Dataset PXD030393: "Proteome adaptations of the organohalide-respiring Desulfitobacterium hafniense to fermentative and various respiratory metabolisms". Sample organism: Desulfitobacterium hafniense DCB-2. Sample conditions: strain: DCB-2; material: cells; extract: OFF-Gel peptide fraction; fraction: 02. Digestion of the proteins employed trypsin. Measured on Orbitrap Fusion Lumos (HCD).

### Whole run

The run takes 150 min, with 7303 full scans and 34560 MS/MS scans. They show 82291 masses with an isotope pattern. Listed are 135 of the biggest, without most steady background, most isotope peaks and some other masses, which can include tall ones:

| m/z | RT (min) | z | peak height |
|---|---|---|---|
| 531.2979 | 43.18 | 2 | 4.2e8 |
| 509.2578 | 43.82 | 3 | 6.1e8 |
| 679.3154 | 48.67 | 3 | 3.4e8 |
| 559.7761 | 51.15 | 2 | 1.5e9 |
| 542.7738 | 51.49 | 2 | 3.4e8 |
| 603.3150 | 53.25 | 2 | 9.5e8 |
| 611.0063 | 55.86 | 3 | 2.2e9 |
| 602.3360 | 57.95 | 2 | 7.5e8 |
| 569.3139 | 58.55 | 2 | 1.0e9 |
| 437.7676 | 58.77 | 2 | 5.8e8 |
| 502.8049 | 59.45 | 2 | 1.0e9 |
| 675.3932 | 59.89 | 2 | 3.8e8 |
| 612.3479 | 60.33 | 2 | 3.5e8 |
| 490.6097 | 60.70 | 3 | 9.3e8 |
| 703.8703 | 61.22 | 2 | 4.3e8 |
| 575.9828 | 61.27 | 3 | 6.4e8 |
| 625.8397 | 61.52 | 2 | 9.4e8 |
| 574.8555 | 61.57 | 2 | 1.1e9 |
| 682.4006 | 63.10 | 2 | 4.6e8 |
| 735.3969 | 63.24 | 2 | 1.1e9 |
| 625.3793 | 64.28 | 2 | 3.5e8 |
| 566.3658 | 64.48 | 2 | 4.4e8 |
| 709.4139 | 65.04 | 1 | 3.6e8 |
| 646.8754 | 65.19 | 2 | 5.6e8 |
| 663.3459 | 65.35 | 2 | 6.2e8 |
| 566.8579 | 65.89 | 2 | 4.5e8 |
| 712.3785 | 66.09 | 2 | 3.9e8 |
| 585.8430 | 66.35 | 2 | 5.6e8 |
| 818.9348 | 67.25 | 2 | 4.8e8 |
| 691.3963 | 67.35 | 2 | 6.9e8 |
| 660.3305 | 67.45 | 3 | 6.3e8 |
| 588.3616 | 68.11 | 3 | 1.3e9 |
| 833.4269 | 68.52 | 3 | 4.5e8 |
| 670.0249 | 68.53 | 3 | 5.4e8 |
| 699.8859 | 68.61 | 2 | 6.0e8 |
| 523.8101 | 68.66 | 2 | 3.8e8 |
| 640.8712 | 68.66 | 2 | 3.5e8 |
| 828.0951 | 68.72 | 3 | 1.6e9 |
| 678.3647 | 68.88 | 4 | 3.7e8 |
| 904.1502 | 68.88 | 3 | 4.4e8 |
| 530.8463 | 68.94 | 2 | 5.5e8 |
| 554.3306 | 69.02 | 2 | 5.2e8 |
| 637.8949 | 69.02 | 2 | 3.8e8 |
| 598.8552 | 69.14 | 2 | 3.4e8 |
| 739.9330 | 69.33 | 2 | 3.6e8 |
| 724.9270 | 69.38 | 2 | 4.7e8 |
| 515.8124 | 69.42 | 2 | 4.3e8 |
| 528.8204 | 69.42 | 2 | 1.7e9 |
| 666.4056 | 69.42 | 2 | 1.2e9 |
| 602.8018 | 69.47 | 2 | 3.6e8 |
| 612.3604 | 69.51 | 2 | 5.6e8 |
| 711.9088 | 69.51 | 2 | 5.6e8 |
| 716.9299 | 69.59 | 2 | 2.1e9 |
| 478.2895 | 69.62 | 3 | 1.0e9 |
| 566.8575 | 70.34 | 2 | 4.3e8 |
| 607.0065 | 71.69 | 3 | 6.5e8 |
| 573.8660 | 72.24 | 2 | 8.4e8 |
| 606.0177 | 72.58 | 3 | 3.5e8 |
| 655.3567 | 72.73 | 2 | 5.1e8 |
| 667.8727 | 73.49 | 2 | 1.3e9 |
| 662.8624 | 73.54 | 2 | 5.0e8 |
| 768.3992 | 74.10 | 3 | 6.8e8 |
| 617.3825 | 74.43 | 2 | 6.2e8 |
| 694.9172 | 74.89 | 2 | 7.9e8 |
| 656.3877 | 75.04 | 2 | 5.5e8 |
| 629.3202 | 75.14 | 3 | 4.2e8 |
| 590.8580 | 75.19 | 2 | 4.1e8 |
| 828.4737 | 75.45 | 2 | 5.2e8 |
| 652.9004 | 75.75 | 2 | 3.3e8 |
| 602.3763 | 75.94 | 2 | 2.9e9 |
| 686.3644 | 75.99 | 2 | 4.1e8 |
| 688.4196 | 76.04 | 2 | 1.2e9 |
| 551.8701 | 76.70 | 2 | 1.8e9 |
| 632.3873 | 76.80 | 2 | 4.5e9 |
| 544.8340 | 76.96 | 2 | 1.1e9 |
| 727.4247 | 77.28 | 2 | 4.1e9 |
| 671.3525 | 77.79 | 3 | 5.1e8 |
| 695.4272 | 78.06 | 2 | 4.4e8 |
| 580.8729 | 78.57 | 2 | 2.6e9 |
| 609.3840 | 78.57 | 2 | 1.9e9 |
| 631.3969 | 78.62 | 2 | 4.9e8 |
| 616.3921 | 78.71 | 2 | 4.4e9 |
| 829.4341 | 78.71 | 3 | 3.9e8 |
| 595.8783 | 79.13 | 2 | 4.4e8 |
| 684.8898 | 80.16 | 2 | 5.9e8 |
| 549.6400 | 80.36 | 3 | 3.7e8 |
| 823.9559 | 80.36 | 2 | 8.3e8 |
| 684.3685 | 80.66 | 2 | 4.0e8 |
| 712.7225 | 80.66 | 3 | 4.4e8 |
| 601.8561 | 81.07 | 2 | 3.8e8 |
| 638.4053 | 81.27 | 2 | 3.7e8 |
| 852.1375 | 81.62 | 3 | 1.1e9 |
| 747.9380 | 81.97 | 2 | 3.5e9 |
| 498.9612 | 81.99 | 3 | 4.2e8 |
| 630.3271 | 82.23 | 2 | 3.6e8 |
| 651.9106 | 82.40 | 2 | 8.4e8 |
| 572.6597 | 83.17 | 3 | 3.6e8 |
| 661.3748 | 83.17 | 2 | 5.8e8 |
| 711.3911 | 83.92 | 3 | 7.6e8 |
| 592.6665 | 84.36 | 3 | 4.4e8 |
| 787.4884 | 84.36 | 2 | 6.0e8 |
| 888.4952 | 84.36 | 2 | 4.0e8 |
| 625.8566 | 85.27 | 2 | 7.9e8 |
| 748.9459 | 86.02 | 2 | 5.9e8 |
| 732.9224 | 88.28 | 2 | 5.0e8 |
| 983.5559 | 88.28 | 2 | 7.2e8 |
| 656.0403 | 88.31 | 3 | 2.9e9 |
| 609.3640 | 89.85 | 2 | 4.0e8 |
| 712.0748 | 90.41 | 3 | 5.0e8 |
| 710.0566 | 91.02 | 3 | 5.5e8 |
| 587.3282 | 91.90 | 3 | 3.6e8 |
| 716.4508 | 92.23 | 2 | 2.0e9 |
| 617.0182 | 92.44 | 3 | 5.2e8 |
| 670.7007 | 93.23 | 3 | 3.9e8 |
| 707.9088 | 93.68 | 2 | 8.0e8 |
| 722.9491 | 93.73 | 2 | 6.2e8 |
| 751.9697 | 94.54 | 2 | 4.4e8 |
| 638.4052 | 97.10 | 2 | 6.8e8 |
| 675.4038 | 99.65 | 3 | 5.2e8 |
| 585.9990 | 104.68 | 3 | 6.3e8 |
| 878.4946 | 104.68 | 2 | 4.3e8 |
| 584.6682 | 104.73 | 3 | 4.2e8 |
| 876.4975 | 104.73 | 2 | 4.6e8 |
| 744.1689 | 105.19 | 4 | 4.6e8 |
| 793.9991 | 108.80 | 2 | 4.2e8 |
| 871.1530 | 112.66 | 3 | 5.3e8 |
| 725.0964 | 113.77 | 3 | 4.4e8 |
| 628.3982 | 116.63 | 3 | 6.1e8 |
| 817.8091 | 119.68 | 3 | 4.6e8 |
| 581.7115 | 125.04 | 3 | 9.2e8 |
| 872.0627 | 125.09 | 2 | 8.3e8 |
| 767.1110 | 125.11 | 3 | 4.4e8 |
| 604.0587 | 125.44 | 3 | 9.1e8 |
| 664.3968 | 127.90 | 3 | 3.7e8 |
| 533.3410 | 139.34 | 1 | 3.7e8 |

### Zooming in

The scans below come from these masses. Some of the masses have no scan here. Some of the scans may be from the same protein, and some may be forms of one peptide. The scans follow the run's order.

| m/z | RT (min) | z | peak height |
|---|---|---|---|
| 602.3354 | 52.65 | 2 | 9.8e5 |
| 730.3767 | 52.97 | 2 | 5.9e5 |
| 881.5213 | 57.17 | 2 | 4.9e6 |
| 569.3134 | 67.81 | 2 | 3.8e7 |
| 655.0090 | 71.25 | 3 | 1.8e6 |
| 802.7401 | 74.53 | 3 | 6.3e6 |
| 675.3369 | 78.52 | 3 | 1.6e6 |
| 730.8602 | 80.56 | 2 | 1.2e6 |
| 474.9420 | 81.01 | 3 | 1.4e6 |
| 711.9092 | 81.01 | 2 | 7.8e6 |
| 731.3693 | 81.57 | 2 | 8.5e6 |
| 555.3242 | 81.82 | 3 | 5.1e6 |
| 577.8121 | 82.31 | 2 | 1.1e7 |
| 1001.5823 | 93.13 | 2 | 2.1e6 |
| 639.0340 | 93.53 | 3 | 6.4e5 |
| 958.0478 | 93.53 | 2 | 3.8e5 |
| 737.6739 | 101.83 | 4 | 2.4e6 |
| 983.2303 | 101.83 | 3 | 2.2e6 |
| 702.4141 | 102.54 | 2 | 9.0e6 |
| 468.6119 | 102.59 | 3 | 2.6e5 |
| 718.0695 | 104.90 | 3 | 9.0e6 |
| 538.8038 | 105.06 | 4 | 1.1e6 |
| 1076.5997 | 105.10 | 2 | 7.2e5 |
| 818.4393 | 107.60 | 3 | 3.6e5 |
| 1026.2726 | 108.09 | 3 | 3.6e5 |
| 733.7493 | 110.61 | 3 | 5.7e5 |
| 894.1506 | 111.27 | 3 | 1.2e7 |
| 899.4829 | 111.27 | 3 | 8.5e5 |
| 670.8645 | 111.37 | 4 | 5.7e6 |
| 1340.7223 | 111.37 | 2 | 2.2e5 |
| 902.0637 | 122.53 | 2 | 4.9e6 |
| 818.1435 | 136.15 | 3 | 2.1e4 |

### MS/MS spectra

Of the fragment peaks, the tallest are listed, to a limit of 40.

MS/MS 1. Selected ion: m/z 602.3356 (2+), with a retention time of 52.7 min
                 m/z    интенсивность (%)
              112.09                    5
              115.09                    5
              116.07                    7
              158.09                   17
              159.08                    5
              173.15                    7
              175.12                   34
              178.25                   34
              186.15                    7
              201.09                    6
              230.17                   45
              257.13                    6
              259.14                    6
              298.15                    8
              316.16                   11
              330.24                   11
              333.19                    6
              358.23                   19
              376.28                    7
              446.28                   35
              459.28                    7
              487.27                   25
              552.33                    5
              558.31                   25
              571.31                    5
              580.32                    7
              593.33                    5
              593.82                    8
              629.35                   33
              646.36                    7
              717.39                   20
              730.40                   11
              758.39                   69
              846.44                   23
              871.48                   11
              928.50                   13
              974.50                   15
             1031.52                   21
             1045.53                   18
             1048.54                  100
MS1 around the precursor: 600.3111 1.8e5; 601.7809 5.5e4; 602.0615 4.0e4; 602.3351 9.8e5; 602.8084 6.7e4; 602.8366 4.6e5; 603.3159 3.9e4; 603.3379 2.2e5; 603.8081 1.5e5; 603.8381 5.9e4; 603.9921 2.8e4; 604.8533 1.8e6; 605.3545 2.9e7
Peak identities:
immonium R-NH3	112.09
y1-NH3	158.09
GT internal	159.08
y1	175.12
EA internal	201.09
tag ion	230.17
y2-NH3	259.14
y3-NH3	316.16
a1	330.24
y3	333.19
b1	358.23
y4	446.28
a2	459.28
b2	487.27
b3	558.31
prec-H2O++	593.33
prec-NH3++	593.82
b4	629.35
y6	646.36
y7	717.39
a5	730.40
b5	758.39
y8	846.44
b6	871.48
b7	928.50
Proposed peptide: (+229.16)-QEAAEIGTR - 99%
From: Stage IV sporulation protein A (Dhaf_3378, B8G2P6)

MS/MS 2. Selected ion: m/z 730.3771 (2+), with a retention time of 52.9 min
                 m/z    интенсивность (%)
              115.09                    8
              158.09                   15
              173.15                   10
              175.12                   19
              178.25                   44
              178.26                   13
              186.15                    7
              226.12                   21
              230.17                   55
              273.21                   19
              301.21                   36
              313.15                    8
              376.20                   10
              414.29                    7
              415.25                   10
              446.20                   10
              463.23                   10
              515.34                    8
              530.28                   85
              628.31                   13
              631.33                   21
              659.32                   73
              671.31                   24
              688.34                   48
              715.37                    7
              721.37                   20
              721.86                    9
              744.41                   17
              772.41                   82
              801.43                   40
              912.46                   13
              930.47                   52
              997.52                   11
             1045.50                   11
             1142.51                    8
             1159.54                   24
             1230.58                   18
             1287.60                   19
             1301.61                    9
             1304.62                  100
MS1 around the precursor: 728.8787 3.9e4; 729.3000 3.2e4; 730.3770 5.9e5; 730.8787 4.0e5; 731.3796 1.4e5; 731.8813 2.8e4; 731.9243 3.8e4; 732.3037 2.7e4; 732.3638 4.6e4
Peak identities:
y1-NH3	158.09
y1	175.12
PQ internal	226.12
tag ion	230.17
a1	273.21
b1	301.21
PQS internal	313.15
y4	376.20
b2	415.25
y5-NH3	446.20
y5	463.23
b3	530.28
a4	631.33
b4	659.32
y7-NH3	671.31
y7	688.34
prec-H2O++	721.37
prec-NH3++	721.86
a5	744.41
b5	772.41
y8	801.43
y9-H2O	912.46
y9	930.47
b7	997.52
y10	1045.50
y11-NH3	1142.51
y11	1159.54
Proposed peptide: (+229.16)-ANDELPQSGSGR - 99%
From: Stage IV sporulation protein A (Dhaf_3378, B8G2P6)

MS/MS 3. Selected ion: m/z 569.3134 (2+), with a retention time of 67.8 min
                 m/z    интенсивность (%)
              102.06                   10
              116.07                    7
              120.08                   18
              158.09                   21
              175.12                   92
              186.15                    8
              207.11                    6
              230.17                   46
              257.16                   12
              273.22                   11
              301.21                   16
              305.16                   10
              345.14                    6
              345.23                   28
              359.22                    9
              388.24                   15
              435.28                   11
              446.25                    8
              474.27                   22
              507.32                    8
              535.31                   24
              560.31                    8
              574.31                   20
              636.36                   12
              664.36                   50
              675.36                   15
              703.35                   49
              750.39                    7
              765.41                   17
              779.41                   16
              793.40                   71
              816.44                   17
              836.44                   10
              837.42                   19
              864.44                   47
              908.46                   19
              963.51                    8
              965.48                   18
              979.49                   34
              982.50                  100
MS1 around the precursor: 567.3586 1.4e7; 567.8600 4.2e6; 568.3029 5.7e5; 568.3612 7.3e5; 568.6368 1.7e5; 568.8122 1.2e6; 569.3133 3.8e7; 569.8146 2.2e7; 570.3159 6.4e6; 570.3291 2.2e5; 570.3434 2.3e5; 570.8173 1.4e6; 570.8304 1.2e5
Peak identities:
immonium E	102.06
immonium F	120.08
y1-NH3	158.09
y1	175.12
tag ion	230.17
y2-NH3	257.16
a1	273.22
b1	301.21
y3	345.23
b2	388.24
y4	474.27
a3	507.32
b3	535.31
prec-H2O++	560.31
a4	636.36
b4	664.36
y6	750.39
a5	765.41
b5	793.40
a6	836.44
y7	837.42
b6	864.44
b7	963.51
Proposed peptide: (+229.16)-ASFEEAVR - 95%
From: Stage IV sporulation protein A (Dhaf_3378, B8G2P6)

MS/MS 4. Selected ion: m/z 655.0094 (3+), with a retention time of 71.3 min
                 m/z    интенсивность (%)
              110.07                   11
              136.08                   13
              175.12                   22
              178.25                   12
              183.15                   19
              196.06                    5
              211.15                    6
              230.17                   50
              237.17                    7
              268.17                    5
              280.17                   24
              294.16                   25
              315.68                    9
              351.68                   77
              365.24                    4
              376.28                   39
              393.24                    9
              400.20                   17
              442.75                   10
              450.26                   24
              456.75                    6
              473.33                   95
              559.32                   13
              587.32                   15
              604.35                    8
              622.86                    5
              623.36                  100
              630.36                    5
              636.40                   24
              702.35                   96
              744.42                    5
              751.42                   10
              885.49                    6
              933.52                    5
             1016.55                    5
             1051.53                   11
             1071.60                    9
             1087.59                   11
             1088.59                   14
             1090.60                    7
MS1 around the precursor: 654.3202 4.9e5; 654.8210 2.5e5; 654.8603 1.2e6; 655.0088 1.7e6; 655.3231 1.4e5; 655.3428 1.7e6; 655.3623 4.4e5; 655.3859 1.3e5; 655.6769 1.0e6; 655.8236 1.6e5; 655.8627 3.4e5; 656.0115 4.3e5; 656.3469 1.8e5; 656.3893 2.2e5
Peak identities:
immonium H	110.07
immonium Y	136.08
PL-CO internal	183.15
PL internal	211.15
tag ion	230.17
y2++	237.17
PLG internal	268.17
b3++	294.16
b4++	351.68
a1	365.24
y1	376.28
b1	393.24
b5++	400.20
b2	450.26
b6++	456.75
y2	473.33
a3	559.32
b3	587.32
y3	636.40
b4	702.35
y4	751.42
y7	1051.53
Proposed peptide: (+229.16)-YGHDPLGNEDYPK(+229.16) - 99%
From: Aldehyde dehydrogenase (Dhaf_2181, B8FSK4)

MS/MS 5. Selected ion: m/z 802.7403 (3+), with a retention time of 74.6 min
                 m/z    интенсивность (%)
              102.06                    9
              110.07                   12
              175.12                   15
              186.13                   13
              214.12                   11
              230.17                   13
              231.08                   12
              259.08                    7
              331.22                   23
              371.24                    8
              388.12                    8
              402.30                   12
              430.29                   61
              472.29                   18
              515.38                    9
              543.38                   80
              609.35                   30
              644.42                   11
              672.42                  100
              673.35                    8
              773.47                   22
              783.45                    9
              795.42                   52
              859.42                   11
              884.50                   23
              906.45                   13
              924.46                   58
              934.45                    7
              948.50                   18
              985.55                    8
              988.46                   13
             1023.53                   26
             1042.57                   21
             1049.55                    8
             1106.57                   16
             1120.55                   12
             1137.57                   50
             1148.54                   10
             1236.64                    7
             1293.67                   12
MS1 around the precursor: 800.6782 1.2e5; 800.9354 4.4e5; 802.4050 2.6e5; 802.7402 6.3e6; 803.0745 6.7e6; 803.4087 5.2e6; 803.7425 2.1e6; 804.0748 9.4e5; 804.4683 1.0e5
Peak identities:
immonium E	102.06
immonium H	110.07
y1	175.12
VN-CO internal	186.13
VN internal	214.12
tag ion	230.17
b1	331.22
y3-CH4SO	371.24
a2	402.30
b2	430.29
y4-CH4SO	472.29
a3	515.38
b3	543.38
y5-CH4SO	609.35
a4	644.42
b4	672.42
y5	673.35
b5-H2O	783.45
y7-CH4SO	795.42
y7	859.42
b6-CH4SO	884.50
y8-CH4SO	924.46
b6	948.50
b7-CH4SO	985.55
y8	988.46
y9-CH4SO	1023.53
b8-CH4SO	1042.57
b7	1049.55
b8	1106.57
y10-CH4SO	1137.57
y11-CH4SO	1236.64
y12-CH4SO	1293.67
Proposed peptide: (+229.16)-TVLEEM(+15.99)TGVNVEGEHTLM(+15.99)R - 99%
From: Stage IV sporulation protein A (Dhaf_3378, B8G2P6)

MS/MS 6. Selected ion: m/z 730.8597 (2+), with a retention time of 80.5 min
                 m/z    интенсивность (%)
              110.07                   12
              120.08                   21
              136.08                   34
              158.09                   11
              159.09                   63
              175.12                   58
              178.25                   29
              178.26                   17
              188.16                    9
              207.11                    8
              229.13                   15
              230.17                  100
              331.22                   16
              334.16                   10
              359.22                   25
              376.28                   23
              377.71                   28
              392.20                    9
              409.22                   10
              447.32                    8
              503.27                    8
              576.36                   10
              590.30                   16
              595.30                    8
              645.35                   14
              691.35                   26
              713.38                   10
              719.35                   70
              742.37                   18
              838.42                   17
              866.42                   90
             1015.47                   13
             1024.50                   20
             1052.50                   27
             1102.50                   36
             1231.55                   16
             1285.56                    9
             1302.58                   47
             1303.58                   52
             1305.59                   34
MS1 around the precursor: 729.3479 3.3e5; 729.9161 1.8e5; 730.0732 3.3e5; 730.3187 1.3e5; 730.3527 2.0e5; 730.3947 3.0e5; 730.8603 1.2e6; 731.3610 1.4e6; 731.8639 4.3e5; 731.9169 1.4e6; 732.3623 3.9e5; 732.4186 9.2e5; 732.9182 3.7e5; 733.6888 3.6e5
Peak identities:
immonium F	120.08
immonium Y	136.08
y1-NH3	158.09
immonium W	159.09
y1	175.12
y2-NH3	229.13
tag ion	230.17
a1	331.22
FW internal	334.16
b1	359.22
y3-NH3	392.20
y3	409.22
b3	503.27
b4	590.30
y4	595.30
a5	691.35
b5	719.35
y5	742.37
a6	838.42
b6	866.42
y8	1015.47
a7	1024.50
b7	1052.50
y9	1102.50
Proposed peptide: (+229.16)-ESGSEFWYAR - 99%
From: DNA-damage-inducible protein D (Dhaf_4089, B8FT82)

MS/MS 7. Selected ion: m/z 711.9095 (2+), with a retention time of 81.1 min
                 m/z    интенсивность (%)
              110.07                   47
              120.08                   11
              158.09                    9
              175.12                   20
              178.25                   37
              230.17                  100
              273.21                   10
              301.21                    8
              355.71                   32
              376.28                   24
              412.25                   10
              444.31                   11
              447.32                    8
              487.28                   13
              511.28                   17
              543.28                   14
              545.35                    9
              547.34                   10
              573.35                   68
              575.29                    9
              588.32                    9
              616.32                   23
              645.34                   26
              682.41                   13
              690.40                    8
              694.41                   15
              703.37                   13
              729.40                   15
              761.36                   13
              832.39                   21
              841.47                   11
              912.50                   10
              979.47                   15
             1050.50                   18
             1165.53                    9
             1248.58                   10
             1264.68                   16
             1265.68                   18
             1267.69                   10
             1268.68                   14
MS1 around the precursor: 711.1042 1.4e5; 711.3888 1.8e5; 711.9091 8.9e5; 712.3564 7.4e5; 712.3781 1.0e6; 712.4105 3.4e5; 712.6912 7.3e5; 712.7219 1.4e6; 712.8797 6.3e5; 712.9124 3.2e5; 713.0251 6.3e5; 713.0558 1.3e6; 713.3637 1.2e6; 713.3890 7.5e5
Peak identities:
immonium F	120.08
tag ion	230.17
a1	273.21
b1	301.21
y1	376.28
b3	487.28
y3	547.34
a4	588.32
b4	616.32
y4	694.41
b5	729.40
Proposed peptide: (+229.16)-AGEELFGNK(+229.16) - 99%
From: Transcriptional regulator, TetR family (Dhaf_4242, B8FUH9)

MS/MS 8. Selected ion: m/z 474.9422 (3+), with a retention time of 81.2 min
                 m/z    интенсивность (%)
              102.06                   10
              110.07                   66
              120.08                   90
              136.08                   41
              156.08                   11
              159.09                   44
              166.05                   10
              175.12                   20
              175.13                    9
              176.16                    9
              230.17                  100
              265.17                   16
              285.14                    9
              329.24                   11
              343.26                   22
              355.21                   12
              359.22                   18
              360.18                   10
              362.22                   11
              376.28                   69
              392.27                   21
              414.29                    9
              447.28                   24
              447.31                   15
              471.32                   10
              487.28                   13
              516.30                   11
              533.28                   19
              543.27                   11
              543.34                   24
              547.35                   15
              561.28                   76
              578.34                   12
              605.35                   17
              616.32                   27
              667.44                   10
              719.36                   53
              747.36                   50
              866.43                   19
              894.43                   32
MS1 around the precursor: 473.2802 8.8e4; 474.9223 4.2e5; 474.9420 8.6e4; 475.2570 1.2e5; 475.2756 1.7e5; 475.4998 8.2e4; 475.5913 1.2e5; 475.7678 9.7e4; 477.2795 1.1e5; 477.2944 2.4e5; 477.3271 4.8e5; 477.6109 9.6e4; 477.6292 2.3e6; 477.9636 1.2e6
The same neutral mass as scan 7, in a different charge state and at about the same time. Shared peaks include scan 7's b3, b4, y1 and y3.
Peak identities:
immonium E	102.06
immonium F	120.08
tag ion	230.17
y1	376.28
b3	487.28
y3	547.35
b4	616.32
Proposed peptide: (+229.16)-AGEELFGNK(+229.16) - 90%
From: Transcriptional regulator, TetR family (Dhaf_4242, B8FUH9)

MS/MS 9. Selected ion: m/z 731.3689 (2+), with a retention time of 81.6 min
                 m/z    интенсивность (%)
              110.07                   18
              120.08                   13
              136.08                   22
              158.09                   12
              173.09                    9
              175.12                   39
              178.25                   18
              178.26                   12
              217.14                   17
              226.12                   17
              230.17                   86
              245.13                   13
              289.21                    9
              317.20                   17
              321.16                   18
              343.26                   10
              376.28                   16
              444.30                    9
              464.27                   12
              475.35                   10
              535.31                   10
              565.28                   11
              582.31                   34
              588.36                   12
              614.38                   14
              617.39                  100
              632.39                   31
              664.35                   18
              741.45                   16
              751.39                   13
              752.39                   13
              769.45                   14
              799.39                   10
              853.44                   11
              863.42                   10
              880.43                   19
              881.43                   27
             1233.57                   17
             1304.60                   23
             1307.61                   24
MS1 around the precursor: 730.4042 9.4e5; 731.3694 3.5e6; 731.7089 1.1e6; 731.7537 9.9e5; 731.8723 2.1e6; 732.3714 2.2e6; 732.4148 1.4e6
Peak identities:
immonium F	120.08
immonium Y	136.08
y1-NH3	158.09
y1	175.12
tag ion	230.17
a1	289.21
b1	317.20
y2-NH3	321.16
b2	464.27
b3	535.31
y4-NH3	565.28
y4	582.31
b4	664.35
b5	751.39
b6	880.43
Proposed peptide: (+229.16)-SFAESEPFYR - 99%
From: Transcriptional regulator, Crp/Fnr family (Dhaf_1507, B8FP34)

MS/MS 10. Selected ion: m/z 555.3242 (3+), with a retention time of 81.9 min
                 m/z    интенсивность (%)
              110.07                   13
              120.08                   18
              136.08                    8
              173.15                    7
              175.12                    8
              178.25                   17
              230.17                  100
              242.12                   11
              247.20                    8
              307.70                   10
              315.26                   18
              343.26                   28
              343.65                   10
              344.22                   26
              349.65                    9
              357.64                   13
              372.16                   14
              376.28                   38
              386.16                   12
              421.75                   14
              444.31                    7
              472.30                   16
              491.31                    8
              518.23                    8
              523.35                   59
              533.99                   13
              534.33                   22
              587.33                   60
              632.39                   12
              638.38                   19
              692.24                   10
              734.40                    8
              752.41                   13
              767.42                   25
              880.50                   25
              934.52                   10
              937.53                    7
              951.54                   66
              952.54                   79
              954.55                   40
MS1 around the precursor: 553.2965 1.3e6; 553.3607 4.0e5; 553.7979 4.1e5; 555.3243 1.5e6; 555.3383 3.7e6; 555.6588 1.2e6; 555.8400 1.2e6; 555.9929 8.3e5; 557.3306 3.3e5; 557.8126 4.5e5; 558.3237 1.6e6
Peak identities:
tag ion	230.17
b3++	307.70
a1	315.26
b1	343.26
y1	376.28
b5++	421.75
y2	491.31
prec-CH4SO+++	533.99
prec-CH4SO+++ iso1	534.33
b8++	587.33
Proposed peptide: (+229.16)-IRDIDM(+15.99)ALDK(+229.16) - 55%
From: Stage IV sporulation protein A (Dhaf_3378, B8G2P6), if the peptide is right

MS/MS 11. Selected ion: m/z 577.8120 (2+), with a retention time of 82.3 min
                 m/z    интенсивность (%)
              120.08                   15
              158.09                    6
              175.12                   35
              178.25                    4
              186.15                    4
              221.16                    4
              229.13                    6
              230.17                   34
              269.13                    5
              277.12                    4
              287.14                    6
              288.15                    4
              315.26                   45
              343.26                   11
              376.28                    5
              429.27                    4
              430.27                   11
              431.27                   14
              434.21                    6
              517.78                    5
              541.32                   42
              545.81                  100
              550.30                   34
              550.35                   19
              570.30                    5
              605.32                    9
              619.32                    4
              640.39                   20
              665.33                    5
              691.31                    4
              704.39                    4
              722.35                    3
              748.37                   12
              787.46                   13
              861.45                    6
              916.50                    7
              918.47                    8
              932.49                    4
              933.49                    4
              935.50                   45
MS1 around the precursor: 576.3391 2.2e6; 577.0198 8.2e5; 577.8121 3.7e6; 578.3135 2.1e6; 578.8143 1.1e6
Peak identities:
immonium F	120.08
y1-NH3	158.09
y1	175.12
tag ion	230.17
y2-NH3	287.14
a1	315.26
b1	343.26
y3-NH3	434.21
b3-CH4SO	541.32
prec-CH4SO++	545.81
y4	550.30
b3	605.32
b4-CH4SO	640.39
y5	665.33
b4	704.39
y6-CH4SO	748.37
b5-CH4SO	787.46
b6-CH4SO	916.50
Proposed peptide: (+229.16)-IM(+15.99)DVFER - 99%
From: Stage IV sporulation protein A (Dhaf_3378, B8G2P6)

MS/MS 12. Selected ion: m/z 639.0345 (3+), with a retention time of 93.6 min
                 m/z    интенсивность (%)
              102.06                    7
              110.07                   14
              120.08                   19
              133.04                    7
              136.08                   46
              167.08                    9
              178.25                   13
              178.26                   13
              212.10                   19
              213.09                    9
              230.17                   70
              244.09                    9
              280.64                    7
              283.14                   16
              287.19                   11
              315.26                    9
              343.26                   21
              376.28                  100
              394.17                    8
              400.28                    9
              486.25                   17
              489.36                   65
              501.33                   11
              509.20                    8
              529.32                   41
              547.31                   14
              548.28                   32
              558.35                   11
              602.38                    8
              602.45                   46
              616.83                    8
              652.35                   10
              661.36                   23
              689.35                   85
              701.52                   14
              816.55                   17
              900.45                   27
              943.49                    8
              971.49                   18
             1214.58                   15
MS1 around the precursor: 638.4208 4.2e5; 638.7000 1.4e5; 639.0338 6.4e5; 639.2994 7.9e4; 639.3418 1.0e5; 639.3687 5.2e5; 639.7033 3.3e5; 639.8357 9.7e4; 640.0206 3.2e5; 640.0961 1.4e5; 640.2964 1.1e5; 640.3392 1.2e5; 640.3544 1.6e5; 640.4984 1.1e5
Peak identities:
immonium E	102.06
immonium C(cam)	133.04
PN internal	212.10
tag ion	230.17
QD internal	244.09
PNA internal	283.14
a1	315.26
b1	343.26
y1	376.28
b2	400.28
y2	489.36
a3	501.33
b3	529.32
y3	602.45
a4	661.36
b4	689.35
y4	701.52
y5	816.55
b6	900.45
a7	943.49
b7	971.49
b9	1214.58
Proposed peptide: (+229.16)-LGEC(+57.02)PNAQDVLLK(+229.16) - 99%
From: Stage IV sporulation protein A (Dhaf_3378, B8G2P6)

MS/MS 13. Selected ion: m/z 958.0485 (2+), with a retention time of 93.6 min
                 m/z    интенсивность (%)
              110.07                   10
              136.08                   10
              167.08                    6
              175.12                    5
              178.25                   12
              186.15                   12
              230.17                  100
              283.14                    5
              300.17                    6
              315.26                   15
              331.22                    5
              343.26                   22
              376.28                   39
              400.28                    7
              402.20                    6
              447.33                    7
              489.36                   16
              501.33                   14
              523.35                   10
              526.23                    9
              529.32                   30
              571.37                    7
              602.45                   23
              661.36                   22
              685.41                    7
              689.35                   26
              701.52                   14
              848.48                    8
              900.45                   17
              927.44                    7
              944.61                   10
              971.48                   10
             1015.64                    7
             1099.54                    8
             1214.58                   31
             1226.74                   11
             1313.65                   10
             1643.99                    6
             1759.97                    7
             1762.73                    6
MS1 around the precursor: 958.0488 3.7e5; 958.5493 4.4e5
The same neutral mass as scan 12, in a different charge state and at about the same time. Shared peaks include that scan's b4, b6, b7, b9, y1, y2, y3 and y4.
Peak identities:
tag ion	230.17
PNA internal	283.14
a1	315.26
b1	343.26
y1	376.28
b2	400.28
y2	489.36
a3	501.33
PNAQD internal	526.23
b3	529.32
y3	602.45
a4	661.36
b4	689.35
y4	701.52
b6	900.45
y6	944.61
b7	971.48
y7	1015.64
b8	1099.54
b9	1214.58
y9	1226.74
b10	1313.65
Proposed peptide: (+229.16)-LGEC(+57.02)PNAQDVLLK(+229.16) - 99%
From: Stage IV sporulation protein A (Dhaf_3378, B8G2P6)

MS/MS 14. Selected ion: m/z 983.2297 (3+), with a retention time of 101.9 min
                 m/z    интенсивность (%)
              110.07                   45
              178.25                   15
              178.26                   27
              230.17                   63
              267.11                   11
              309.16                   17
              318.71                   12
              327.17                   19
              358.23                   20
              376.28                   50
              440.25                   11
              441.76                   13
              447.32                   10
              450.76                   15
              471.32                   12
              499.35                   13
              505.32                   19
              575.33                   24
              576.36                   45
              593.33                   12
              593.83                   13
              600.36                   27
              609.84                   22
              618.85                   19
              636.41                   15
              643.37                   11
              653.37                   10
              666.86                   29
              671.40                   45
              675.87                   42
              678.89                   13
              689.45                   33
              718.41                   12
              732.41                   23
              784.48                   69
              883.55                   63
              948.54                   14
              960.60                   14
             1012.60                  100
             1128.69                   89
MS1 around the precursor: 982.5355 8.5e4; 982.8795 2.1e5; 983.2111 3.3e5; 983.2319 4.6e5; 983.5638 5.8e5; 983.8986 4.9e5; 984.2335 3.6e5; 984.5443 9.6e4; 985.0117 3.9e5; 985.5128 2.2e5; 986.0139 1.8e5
Peak identities:
immonium H	110.07
tag ion	230.17
EH internal	267.11
PAGT internal	327.17
b1	358.23
y1	376.28
PAGTI internal	440.25
b2	471.32
y2	505.32
b8++	575.33
y3	576.36
b3	600.36
b9-H2O++	609.84
b9++	618.85
b10-H2O++	666.86
b4	671.40
b10++	675.87
y4	689.45
b11++	732.41
b5	784.48
b6	883.55
y7	960.60
b7	1012.60
y9	1128.69
Proposed peptide: (+229.16)-QIEALVEHSNIQEVPAGTIIAEK(+229.16) - 99%
From: Transcriptional regulator, Crp/Fnr family (Dhaf_1507, B8FP34)

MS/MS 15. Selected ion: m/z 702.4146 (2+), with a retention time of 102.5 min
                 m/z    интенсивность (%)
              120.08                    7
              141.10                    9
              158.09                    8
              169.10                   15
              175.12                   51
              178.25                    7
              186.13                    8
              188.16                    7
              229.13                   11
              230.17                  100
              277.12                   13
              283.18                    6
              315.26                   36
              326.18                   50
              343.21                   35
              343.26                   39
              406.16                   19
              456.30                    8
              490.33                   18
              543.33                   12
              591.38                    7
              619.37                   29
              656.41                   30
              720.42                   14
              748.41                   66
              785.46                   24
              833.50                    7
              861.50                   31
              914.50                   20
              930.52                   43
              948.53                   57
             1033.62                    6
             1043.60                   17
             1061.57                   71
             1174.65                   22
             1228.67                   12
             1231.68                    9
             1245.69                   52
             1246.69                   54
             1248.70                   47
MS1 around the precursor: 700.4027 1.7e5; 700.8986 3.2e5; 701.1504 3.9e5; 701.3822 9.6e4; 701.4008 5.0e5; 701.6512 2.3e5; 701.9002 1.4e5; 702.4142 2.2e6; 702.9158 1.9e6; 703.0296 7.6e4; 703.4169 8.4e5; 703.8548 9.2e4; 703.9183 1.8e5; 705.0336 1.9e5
Peak identities:
immonium F	120.08
PA-CO internal	141.10
y1-NH3	158.09
PA internal	169.10
y1	175.12
y2-NH3	229.13
tag ion	230.17
FE internal	277.12
a1	315.26
y3-NH3	326.18
y3	343.21
b1	343.26
FEE internal	406.16
y4	456.30
b2	490.33
y5	543.33
a3	591.38
b3	619.37
y6	656.41
a4	720.42
b4	748.41
y7	785.46
a5	833.50
b5	861.50
y8	914.50
b6-H2O	930.52
b6	948.53
b7-H2O	1043.60
y9	1061.57
Proposed peptide: (+229.16)-IFEEISIPAR - 99%
From: Uncharacterized protein (Dhaf_3009, B8FYV9)

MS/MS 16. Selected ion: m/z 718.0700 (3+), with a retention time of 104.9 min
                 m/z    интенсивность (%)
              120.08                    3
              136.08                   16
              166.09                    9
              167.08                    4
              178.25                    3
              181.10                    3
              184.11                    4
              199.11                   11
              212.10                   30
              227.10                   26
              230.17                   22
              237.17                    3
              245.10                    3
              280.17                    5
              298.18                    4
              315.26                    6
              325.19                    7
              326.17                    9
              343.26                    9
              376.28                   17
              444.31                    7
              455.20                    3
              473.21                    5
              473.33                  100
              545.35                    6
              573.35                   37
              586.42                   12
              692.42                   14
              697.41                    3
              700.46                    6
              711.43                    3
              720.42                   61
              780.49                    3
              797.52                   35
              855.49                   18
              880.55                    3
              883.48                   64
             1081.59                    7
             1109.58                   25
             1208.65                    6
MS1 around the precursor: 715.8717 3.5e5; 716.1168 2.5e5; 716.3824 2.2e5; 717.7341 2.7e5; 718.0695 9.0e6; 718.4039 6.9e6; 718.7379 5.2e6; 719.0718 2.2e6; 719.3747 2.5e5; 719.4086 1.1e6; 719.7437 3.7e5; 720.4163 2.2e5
Peak identities:
immonium F	120.08
immonium Y	136.08
PN-CO internal	184.11
PE-CO internal	199.11
PN internal	212.10
PE internal	227.10
tag ion	230.17
y2++	237.17
M(+15.99)P internal	245.10
a1	315.26
PNL internal	325.19
PEV internal	326.17
b1	343.26
y1	376.28
b2	444.31
PEVM(+15.99) internal	473.21
y2	473.33
a3	545.35
b3	573.35
y3	586.42
a4	692.42
y4	700.46
b4	720.42
y5-NH3	780.49
y5	797.52
a5	855.49
y6-CH4SO	880.55
b5	883.48
a7	1081.59
b7	1109.58
b8	1208.65
Proposed peptide: (+229.16)-ITEFYPEVM(+15.99)PNLPK(+229.16) - 99%
From: 4Fe-4S ferredoxin iron-sulfur binding domain protein (Dhaf_3746, B8FRK2)

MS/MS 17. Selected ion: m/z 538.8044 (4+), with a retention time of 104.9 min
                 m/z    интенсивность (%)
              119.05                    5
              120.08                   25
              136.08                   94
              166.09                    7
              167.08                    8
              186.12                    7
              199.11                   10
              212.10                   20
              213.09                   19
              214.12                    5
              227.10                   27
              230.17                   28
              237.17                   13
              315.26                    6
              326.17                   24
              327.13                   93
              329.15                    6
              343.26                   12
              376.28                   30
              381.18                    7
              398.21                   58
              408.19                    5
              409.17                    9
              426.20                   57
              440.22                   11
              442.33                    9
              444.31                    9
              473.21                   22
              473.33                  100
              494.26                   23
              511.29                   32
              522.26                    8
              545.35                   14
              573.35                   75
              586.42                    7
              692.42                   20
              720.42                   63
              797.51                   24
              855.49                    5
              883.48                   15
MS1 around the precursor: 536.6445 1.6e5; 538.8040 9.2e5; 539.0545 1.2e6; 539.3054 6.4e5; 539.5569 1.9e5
Same neutral mass as scan 16, at another charge and at about the same time. The peaks in common include that scan's b3, b4, b5, y1, y2, y2++, y3 and y5.
Peak identities:
immonium F	120.08
immonium Y	136.08
PE-CO internal	199.11
PN internal	212.10
PE internal	227.10
tag ion	230.17
y2++	237.17
a1	315.26
PEV internal	326.17
b1	343.26
y1	376.28
b2	444.31
PEVM(+15.99) internal	473.21
y2	473.33
a3	545.35
b3	573.35
y3	586.42
a4	692.42
b4	720.42
y5	797.51
a5	855.49
b5	883.48
Proposed peptide: (+229.16)-ITEFYPEVM(+15.99)PNLPK(+229.16) - 85%; else (+229.16)-ITEFYP(+15.99)EVMPNLPK(+229.16) - 15%
From: 4Fe-4S ferredoxin iron-sulfur binding domain protein (Dhaf_3746, B8FRK2)

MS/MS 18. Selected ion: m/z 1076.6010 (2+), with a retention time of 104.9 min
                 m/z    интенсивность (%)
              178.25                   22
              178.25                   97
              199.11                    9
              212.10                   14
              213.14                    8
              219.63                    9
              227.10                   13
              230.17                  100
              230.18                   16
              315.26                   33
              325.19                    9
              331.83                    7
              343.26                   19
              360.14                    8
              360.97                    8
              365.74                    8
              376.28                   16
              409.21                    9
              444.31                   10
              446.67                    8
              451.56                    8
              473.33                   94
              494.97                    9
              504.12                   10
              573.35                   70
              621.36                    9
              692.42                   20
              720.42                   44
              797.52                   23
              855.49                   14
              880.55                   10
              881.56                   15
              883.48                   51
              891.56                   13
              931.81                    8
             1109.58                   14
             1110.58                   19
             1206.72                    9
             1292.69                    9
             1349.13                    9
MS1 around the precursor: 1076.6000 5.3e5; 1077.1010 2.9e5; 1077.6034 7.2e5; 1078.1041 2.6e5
Same neutral mass as scan 16, in a different charge state and at about the same time. The peaks in common include that scan's b2, b3, b4, b5, b7, y1, y2 and y5.
Peak identities:
PE-CO internal	199.11
PN internal	212.10
PE internal	227.10
tag ion	230.17
a1	315.26
PNL internal	325.19
b1	343.26
y1	376.28
b2	444.31
y2	473.33
b3	573.35
a4	692.42
b4	720.42
y5	797.52
a5	855.49
y6-CH4SO	880.55
b5	883.48
b7	1109.58
b7 iso1	1110.58
Proposed peptide: (+229.16)-ITEFYPEVM(+15.99)PNLPK(+229.16) - 99%
From: 4Fe-4S ferredoxin iron-sulfur binding domain protein (Dhaf_3746, B8FRK2)

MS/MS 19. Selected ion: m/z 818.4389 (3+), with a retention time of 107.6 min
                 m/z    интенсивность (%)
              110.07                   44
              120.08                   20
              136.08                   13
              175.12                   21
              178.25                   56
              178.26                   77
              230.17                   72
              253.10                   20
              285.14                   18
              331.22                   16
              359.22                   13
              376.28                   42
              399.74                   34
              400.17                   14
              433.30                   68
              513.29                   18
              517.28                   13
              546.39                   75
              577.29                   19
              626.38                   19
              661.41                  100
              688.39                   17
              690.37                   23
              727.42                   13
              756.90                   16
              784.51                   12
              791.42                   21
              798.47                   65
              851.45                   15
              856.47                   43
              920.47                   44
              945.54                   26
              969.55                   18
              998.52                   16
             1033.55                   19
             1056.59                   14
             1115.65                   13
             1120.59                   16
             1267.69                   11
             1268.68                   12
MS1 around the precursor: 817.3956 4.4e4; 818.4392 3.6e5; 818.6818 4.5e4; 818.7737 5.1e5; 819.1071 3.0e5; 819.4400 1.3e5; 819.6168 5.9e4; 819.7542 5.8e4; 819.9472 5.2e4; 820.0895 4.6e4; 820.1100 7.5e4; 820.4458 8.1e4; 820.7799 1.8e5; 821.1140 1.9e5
Peak identities:
immonium H	110.07
immonium F	120.08
tag ion	230.17
HD internal	253.10
FH internal	285.14
a1	331.22
b1	359.22
y1	376.28
y5++	399.74
FHD internal	400.17
y2	433.30
b3-CH4SO	513.29
y3	546.39
b3	577.29
b4-CH4SO	626.38
y4	661.41
b4	690.37
b5-CH4SO	727.42
b5	791.42
y5	798.47
b6-CH4SO	856.47
b6	920.47
y6	945.54
b7-CH4SO	969.55
b7	1033.55
b8-CH4SO	1056.59
y8	1115.65
b8	1120.59
Proposed peptide: (+229.16)-EM(+15.99)ALTELSM(+15.99)AGLFHDLGK(+229.16) - 99%
From: Metal dependent phosphohydrolase (Dhaf_2111, B8FS09)

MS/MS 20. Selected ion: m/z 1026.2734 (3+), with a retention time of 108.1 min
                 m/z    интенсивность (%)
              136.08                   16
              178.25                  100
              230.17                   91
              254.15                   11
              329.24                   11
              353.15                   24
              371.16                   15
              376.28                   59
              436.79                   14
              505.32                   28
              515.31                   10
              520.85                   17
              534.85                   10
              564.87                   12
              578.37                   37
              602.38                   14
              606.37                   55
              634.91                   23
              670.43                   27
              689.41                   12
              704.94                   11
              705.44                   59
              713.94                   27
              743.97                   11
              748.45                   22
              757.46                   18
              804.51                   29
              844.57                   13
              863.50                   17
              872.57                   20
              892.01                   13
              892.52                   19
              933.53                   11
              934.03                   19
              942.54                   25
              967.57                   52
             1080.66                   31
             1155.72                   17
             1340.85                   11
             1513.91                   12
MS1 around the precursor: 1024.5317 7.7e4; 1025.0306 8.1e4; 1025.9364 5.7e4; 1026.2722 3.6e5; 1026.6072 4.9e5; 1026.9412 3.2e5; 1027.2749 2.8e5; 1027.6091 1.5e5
Peak identities:
immonium Y	136.08
tag ion	230.17
b1	329.24
PDGT internal	371.16
y1	376.28
b4++	436.79
y2	505.32
b3	515.31
b6++	534.85
b7++	578.37
y3	606.37
b8++	634.91
b9++	670.43
b10-H2O++	704.94
y4	705.44
b10++	713.94
b11-H2O++	748.45
b11++	757.46
y5	804.51
a4	844.57
b13++	863.50
b4	872.57
b14++	892.01
b14++ iso1	892.52
b15-H2O++	933.53
b15-NH3++	934.03
b15++	942.54
y6	967.57
y7	1080.66
b7	1155.72
b11	1513.91
Proposed peptide: (+229.16)-VGEK(+229.16)PVSIASSPDGTILYVVTEK(+229.16) - 99%
From: 40-residue YVTN family beta-propeller repeat protein (Dhaf_3472, B8FQ29)

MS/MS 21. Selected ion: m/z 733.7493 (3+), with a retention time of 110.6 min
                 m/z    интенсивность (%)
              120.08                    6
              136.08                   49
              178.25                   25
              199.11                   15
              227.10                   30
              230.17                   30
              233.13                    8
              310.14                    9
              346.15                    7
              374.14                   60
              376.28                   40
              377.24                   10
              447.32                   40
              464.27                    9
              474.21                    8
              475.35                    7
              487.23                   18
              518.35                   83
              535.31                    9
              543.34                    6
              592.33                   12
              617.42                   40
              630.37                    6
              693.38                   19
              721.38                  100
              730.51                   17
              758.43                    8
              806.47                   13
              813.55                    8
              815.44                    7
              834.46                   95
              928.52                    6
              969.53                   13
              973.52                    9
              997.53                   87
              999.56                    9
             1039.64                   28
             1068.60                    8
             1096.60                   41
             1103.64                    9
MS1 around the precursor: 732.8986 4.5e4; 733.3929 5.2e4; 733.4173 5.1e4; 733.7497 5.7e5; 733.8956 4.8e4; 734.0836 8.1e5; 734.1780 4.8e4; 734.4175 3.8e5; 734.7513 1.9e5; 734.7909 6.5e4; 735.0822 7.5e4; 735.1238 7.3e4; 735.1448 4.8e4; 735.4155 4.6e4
Peak identities:
immonium F	120.08
immonium Y	136.08
PE-CO internal	199.11
PE internal	227.10
tag ion	230.17
PEM(+15.99) internal	374.14
y1	376.28
b1	377.24
y2	447.32
b2	464.27
PEM(+15.99)L internal	487.23
y3	518.35
b3	535.31
b4	592.33
y4	617.42
a5	693.38
b5	721.38
y5	730.51
a6	806.47
y6-CH4SO	813.55
b6	834.46
a7	969.53
b7	997.53
y8-CH4SO	1039.64
a8	1068.60
b8	1096.60
y8	1103.64
Proposed peptide: (+229.16)-FSAGEIYVPEM(+15.99)LVAAK(+229.16) - 99%
From: Cobalamin B12-binding domain protein (Dhaf_1827, B8FQI0)
Apparently also in the isolation window: (+229.16)-EIASQTNLLALNAAIEAAR, 3+, precursor 733.42. Ions: b3 543.34, b4 630.37, b5 758.43, y8 815.44, y9 928.52, b7 973.52, y10 999.56

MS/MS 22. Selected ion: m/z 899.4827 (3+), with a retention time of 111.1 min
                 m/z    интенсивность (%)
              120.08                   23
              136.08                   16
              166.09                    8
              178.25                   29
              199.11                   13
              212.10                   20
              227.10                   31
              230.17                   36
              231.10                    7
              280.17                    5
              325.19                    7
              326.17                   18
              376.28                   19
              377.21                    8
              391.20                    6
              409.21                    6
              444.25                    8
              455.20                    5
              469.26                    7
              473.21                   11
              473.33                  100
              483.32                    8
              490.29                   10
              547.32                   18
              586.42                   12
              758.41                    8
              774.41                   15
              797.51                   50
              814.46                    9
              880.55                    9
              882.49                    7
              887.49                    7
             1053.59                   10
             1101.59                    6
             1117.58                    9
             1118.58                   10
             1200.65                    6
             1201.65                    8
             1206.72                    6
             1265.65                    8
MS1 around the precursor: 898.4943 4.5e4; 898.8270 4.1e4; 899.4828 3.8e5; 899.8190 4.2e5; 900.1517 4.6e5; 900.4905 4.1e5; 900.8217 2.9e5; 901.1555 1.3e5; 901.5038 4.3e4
Peak identities:
immonium F	120.08
immonium Y	136.08
PE-CO internal	199.11
PN internal	212.10
PE internal	227.10
tag ion	230.17
TE internal	231.10
PNI internal	325.19
PEV internal	326.17
y1	376.28
PEVM(+15.99) internal	473.21
y2	473.33
y3	586.42
b5	774.41
y5	797.51
y6-CH4SO	880.55
b6	887.49
b8	1117.58
b8 iso1	1118.58
Proposed peptide: (+229.16)-M(+31.99)LGPNITEFYPEVM(+15.99)PNLPK(+229.16) - 35%
From: 4Fe-4S ferredoxin iron-sulfur binding domain protein (Dhaf_3746, B8FRK2), if the peptide is right

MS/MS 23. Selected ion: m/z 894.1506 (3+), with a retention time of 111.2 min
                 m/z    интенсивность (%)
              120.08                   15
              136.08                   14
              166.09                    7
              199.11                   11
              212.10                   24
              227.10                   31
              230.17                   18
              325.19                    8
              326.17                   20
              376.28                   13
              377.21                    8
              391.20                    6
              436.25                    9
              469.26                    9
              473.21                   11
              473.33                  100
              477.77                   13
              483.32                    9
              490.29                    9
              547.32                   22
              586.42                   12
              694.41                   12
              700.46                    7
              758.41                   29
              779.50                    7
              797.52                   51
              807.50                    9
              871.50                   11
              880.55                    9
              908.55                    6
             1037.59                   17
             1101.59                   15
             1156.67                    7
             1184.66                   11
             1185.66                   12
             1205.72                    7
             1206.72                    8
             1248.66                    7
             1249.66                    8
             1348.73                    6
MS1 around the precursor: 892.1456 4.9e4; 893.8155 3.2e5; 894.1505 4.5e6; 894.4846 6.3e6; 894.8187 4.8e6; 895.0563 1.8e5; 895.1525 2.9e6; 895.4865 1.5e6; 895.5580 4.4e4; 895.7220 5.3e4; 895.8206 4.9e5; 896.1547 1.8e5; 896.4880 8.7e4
Against scan 17, this peptide measures about 528.24 Da heavier. The peaks in common include scan 17's y1, y2, y3 and y5. Shifted by that mass: that scan's b1 to 871.50 (b6 here), b3 to 1101.59 (b8 here), b4 to 1248.66 (b9 here).
Peak identities:
immonium F	120.08
immonium Y	136.08
PE-CO internal	199.11
PN internal	212.10
PE internal	227.10
tag ion	230.17
PNI internal	325.19
PEV internal	326.17
y1	376.28
b1	377.21
PEVM(+15.99) internal	473.21
y2	473.33
b3-CH4SO	483.32
b2	490.29
b3	547.32
y3	586.42
b5-CH4SO	694.41
y4	700.46
b5	758.41
y5	797.52
b6-CH4SO	807.50
b6	871.50
y6-CH4SO	880.55
b7-CH4SO	908.55
b8-CH4SO	1037.59
b8	1101.59
b9-CH4SO	1184.66
b9-CH4SO iso1	1185.66
y9-CH4SO	1205.72
y9-CH4SO iso1	1206.72
b9	1248.66
b9 iso1	1249.66
Proposed peptide: (+229.16)-M(+15.99)LGPNITEFYPEVM(+15.99)PNLPK(+229.16) - 99%
From: 4Fe-4S ferredoxin iron-sulfur binding domain protein (Dhaf_3746, B8FRK2)

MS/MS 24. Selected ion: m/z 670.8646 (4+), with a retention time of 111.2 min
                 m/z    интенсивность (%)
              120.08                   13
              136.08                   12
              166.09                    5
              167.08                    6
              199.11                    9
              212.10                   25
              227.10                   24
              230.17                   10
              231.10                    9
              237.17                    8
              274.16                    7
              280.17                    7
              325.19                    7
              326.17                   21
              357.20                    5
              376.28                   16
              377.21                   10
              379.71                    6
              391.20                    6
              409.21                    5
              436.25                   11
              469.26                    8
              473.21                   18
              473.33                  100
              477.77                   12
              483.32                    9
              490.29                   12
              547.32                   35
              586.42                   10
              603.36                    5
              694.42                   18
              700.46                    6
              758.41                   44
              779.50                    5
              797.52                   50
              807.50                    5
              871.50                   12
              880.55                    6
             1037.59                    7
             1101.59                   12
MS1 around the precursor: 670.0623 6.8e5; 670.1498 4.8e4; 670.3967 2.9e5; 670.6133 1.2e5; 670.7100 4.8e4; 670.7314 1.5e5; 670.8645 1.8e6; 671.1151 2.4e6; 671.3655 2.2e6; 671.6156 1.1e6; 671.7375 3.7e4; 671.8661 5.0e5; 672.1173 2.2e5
The same neutral mass as scan 23, in a different charge state and at about the same time. Shared peaks include scan 23's b5, b6, b8, y1, y2, y3, y4 and y5.
Peak identities:
immonium F	120.08
immonium Y	136.08
PE-CO internal	199.11
PN internal	212.10
PE internal	227.10
tag ion	230.17
TE internal	231.10
y2++	237.17
PNI internal	325.19
PEV internal	326.17
y1	376.28
b1	377.21
PEVM(+15.99) internal	473.21
y2	473.33
b3-CH4SO	483.32
b2	490.29
b3	547.32
y3	586.42
b5-CH4SO	694.42
y4	700.46
b5	758.41
y5	797.52
b6-CH4SO	807.50
b6	871.50
y6-CH4SO	880.55
b8-CH4SO	1037.59
b8	1101.59
Proposed peptide: (+229.16)-M(+15.99)LGPNITEFYPEVM(+15.99)PNLPK(+229.16) - 99%
From: 4Fe-4S ferredoxin iron-sulfur binding domain protein (Dhaf_3746, B8FRK2)

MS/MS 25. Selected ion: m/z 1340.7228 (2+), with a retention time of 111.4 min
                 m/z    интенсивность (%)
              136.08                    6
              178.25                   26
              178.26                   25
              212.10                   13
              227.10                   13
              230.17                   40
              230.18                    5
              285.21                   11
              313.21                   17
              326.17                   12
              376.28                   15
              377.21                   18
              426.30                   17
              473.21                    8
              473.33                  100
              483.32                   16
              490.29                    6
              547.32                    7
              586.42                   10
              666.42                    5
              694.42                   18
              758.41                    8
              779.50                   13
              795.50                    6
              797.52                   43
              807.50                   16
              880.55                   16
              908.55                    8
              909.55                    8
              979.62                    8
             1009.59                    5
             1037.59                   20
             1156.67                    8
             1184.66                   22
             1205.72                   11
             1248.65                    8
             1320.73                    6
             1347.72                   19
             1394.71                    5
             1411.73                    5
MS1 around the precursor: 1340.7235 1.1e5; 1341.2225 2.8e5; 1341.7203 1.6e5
The same neutral mass as scan 23, at another charge and at about the same time. The peaks in common include scan 23's b2, b3, b5, b9, y1, y2, y3 and y5.
Peak identities:
immonium Y	136.08
tag ion	230.17
PEV internal	326.17
y1	376.28
b1	377.21
b2-CH4SO	426.30
PEVM(+15.99) internal	473.21
y2	473.33
b3-CH4SO	483.32
b2	490.29
b3	547.32
y3	586.42
b5-CH4SO	694.42
b5	758.41
y5	797.52
b6-CH4SO	807.50
y6-CH4SO	880.55
b7-CH4SO	908.55
b7-CH4SO iso1	909.55
y7-CH4SO	979.62
b8-CH4SO	1037.59
b9-CH4SO	1184.66
y9-CH4SO	1205.72
b9	1248.65
b10-CH4SO	1347.72
b10	1411.73
Proposed peptide: (+229.16)-M(+15.99)LGPNITEFYPEVM(+15.99)PNLPK(+229.16) - 99%
From: 4Fe-4S ferredoxin iron-sulfur binding domain protein (Dhaf_3746, B8FRK2)

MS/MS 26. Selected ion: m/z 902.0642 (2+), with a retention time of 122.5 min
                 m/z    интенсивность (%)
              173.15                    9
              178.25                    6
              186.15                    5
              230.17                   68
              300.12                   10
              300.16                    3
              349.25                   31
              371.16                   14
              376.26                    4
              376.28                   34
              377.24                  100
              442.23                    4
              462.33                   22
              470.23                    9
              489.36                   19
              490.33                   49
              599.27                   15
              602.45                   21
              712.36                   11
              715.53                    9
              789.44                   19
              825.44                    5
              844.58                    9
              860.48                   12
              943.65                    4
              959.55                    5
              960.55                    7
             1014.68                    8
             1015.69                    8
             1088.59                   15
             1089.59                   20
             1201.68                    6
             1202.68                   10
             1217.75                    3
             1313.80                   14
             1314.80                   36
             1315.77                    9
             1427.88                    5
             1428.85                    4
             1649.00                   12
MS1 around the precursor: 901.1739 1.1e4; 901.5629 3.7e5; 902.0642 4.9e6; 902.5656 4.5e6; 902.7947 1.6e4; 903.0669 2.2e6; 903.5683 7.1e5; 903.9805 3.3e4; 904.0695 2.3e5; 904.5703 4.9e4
Peak identities:
tag ion	230.17
PSD internal	300.12
AVE internal	300.16
a1	349.25
PSDA internal	371.16
y1	376.28
b1	377.24
a2	462.33
PSDAV internal	470.23
y2	489.36
b2	490.33
PSDAVE internal	599.27
y3	602.45
y4	715.53
b5	789.44
y5	844.58
b6	860.48
y6	943.65
b7	959.55
y7	1014.68
y7 iso1	1015.69
b8	1088.59
b8 iso1	1089.59
b9	1201.68
y10	1313.80
Proposed peptide: (+229.16)-FIPSDAVEILIK(+229.16) - 99%
From: Stage IV sporulation protein A (Dhaf_3378, B8G2P6)

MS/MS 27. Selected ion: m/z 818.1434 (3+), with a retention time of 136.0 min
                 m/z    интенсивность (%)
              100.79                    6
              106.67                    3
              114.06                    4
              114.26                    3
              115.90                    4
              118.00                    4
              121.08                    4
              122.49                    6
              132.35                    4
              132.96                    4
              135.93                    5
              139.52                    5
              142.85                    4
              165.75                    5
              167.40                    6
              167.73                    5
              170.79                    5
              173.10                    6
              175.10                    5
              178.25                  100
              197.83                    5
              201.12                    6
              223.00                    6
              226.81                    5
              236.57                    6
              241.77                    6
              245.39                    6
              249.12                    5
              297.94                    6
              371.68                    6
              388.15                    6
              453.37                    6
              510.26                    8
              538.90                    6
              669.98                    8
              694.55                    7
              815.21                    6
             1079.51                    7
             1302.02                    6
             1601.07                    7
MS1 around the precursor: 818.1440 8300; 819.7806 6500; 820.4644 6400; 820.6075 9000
Peak identities: -
Proposed peptide: unassigned

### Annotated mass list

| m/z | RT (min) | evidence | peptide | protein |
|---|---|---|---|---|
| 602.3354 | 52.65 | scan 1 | (+229.16)-QEAAEIGTR | Stage IV sporulation protein A (B8G2P6) |
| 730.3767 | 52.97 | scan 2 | (+229.16)-ANDELPQSGSGR | Stage IV sporulation protein A (B8G2P6) |
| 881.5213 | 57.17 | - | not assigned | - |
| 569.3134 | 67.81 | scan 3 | (+229.16)-ASFEEAVR | Stage IV sporulation protein A (B8G2P6) |
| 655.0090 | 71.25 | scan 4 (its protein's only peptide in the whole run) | (+229.16)-YGHDPLGNEDYPK(+229.16) | Aldehyde dehydrogenase (B8FSK4) (rests on one peptide) |
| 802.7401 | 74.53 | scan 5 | (+229.16)-TVLEEM(+15.99)TGVNVEGEHTLM(+15.99)R | Stage IV sporulation protein A (B8G2P6) |
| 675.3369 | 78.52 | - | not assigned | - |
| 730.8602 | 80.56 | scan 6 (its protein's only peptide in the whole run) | (+229.16)-ESGSEFWYAR | DNA-damage-inducible protein D (B8FT82) (rests on one peptide) |
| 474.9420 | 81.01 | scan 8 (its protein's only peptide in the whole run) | (+229.16)-AGEELFGNK(+229.16) | Transcriptional regulator, TetR family (B8FUH9) (rests on one peptide) |
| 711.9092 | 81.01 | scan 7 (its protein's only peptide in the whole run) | (+229.16)-AGEELFGNK(+229.16) | Transcriptional regulator, TetR family (B8FUH9) (rests on one peptide) |
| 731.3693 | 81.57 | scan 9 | (+229.16)-SFAESEPFYR | Transcriptional regulator, Crp/Fnr family (B8FP34) |
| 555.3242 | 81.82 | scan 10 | (+229.16)-IRDIDM(+15.99)ALDK(+229.16) (uncertain) | Stage IV sporulation protein A (B8G2P6), if the peptide is right |
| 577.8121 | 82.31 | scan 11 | (+229.16)-IM(+15.99)DVFER | Stage IV sporulation protein A (B8G2P6) |
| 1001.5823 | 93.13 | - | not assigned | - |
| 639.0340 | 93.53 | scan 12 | (+229.16)-LGEC(+57.02)PNAQDVLLK(+229.16) | Stage IV sporulation protein A (B8G2P6) |
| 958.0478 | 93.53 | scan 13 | (+229.16)-LGEC(+57.02)PNAQDVLLK(+229.16) | Stage IV sporulation protein A (B8G2P6) |
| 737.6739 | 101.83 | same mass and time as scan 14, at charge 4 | (+229.16)-QIEALVEHSNIQEVPAGTIIAEK(+229.16) | Transcriptional regulator, Crp/Fnr family (B8FP34) |
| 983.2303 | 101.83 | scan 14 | (+229.16)-QIEALVEHSNIQEVPAGTIIAEK(+229.16) | Transcriptional regulator, Crp/Fnr family (B8FP34) |
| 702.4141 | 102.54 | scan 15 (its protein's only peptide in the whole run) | (+229.16)-IFEEISIPAR | Uncharacterized protein (B8FYV9) (rests on one peptide) |
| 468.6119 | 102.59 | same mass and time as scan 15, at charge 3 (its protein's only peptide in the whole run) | (+229.16)-IFEEISIPAR | Uncharacterized protein (B8FYV9) (rests on one peptide) |
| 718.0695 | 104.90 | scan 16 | (+229.16)-ITEFYPEVM(+15.99)PNLPK(+229.16) | 4Fe-4S ferredoxin iron-sulfur binding domain protein (B8FRK2) |
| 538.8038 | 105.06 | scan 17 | (+229.16)-ITEFYPEVM(+15.99)PNLPK(+229.16) (site uncertain) | 4Fe-4S ferredoxin iron-sulfur binding domain protein (B8FRK2) |
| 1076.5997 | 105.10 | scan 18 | (+229.16)-ITEFYPEVM(+15.99)PNLPK(+229.16) | 4Fe-4S ferredoxin iron-sulfur binding domain protein (B8FRK2) |
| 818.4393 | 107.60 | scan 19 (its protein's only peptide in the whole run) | (+229.16)-EM(+15.99)ALTELSM(+15.99)AGLFHDLGK(+229.16) | Metal dependent phosphohydrolase (B8FS09) (rests on one peptide) |
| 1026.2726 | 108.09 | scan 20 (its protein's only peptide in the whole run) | (+229.16)-VGEK(+229.16)PVSIASSPDGTILYVVTEK(+229.16) | 40-residue YVTN family beta-propeller repeat protein (B8FQ29) (rests on one peptide) |
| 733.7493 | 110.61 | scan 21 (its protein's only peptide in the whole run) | (+229.16)-FSAGEIYVPEM(+15.99)LVAAK(+229.16) | Cobalamin B12-binding domain protein (B8FQI0) (rests on one peptide) |
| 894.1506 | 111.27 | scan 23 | (+229.16)-M(+15.99)LGPNITEFYPEVM(+15.99)PNLPK(+229.16) | 4Fe-4S ferredoxin iron-sulfur binding domain protein (B8FRK2) |
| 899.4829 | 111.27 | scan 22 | (+229.16)-M(+31.99)LGPNITEFYPEVM(+15.99)PNLPK(+229.16) (only a guess) | 4Fe-4S ferredoxin iron-sulfur binding domain protein (B8FRK2), if the peptide is right |
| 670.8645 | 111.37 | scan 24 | (+229.16)-M(+15.99)LGPNITEFYPEVM(+15.99)PNLPK(+229.16) | 4Fe-4S ferredoxin iron-sulfur binding domain protein (B8FRK2) |
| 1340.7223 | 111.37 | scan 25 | (+229.16)-M(+15.99)LGPNITEFYPEVM(+15.99)PNLPK(+229.16) | 4Fe-4S ferredoxin iron-sulfur binding domain protein (B8FRK2) |
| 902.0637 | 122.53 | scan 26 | (+229.16)-FIPSDAVEILIK(+229.16) | Stage IV sporulation protein A (B8G2P6) |
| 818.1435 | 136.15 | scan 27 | not assigned | - |

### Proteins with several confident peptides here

- Scans 1, 2, 3, 5, 11, 12, 13 and 26: 7 peptides of Stage IV sporulation protein A (Dhaf_3378, B8G2P6). These scans cover residues 46-52, 55-66, 75-86, 132-140, 262-269, 288-300 and 322-340 of its 494 residues. Scan 10 may belong here too.
- Scans 9 and 14: 2 peptides of Transcriptional regulator, Crp/Fnr family (Dhaf_1507, B8FP34). These scans cover residues 26-48 and 123-132 of its 227 residues.
- Scans 16, 17, 18, 23, 24 and 25: 2 peptides of 4Fe-4S ferredoxin iron-sulfur binding domain protein (Dhaf_3746, B8FRK2). These scans cover residues 17-35 of its 135 residues. Scan 22 may belong here too.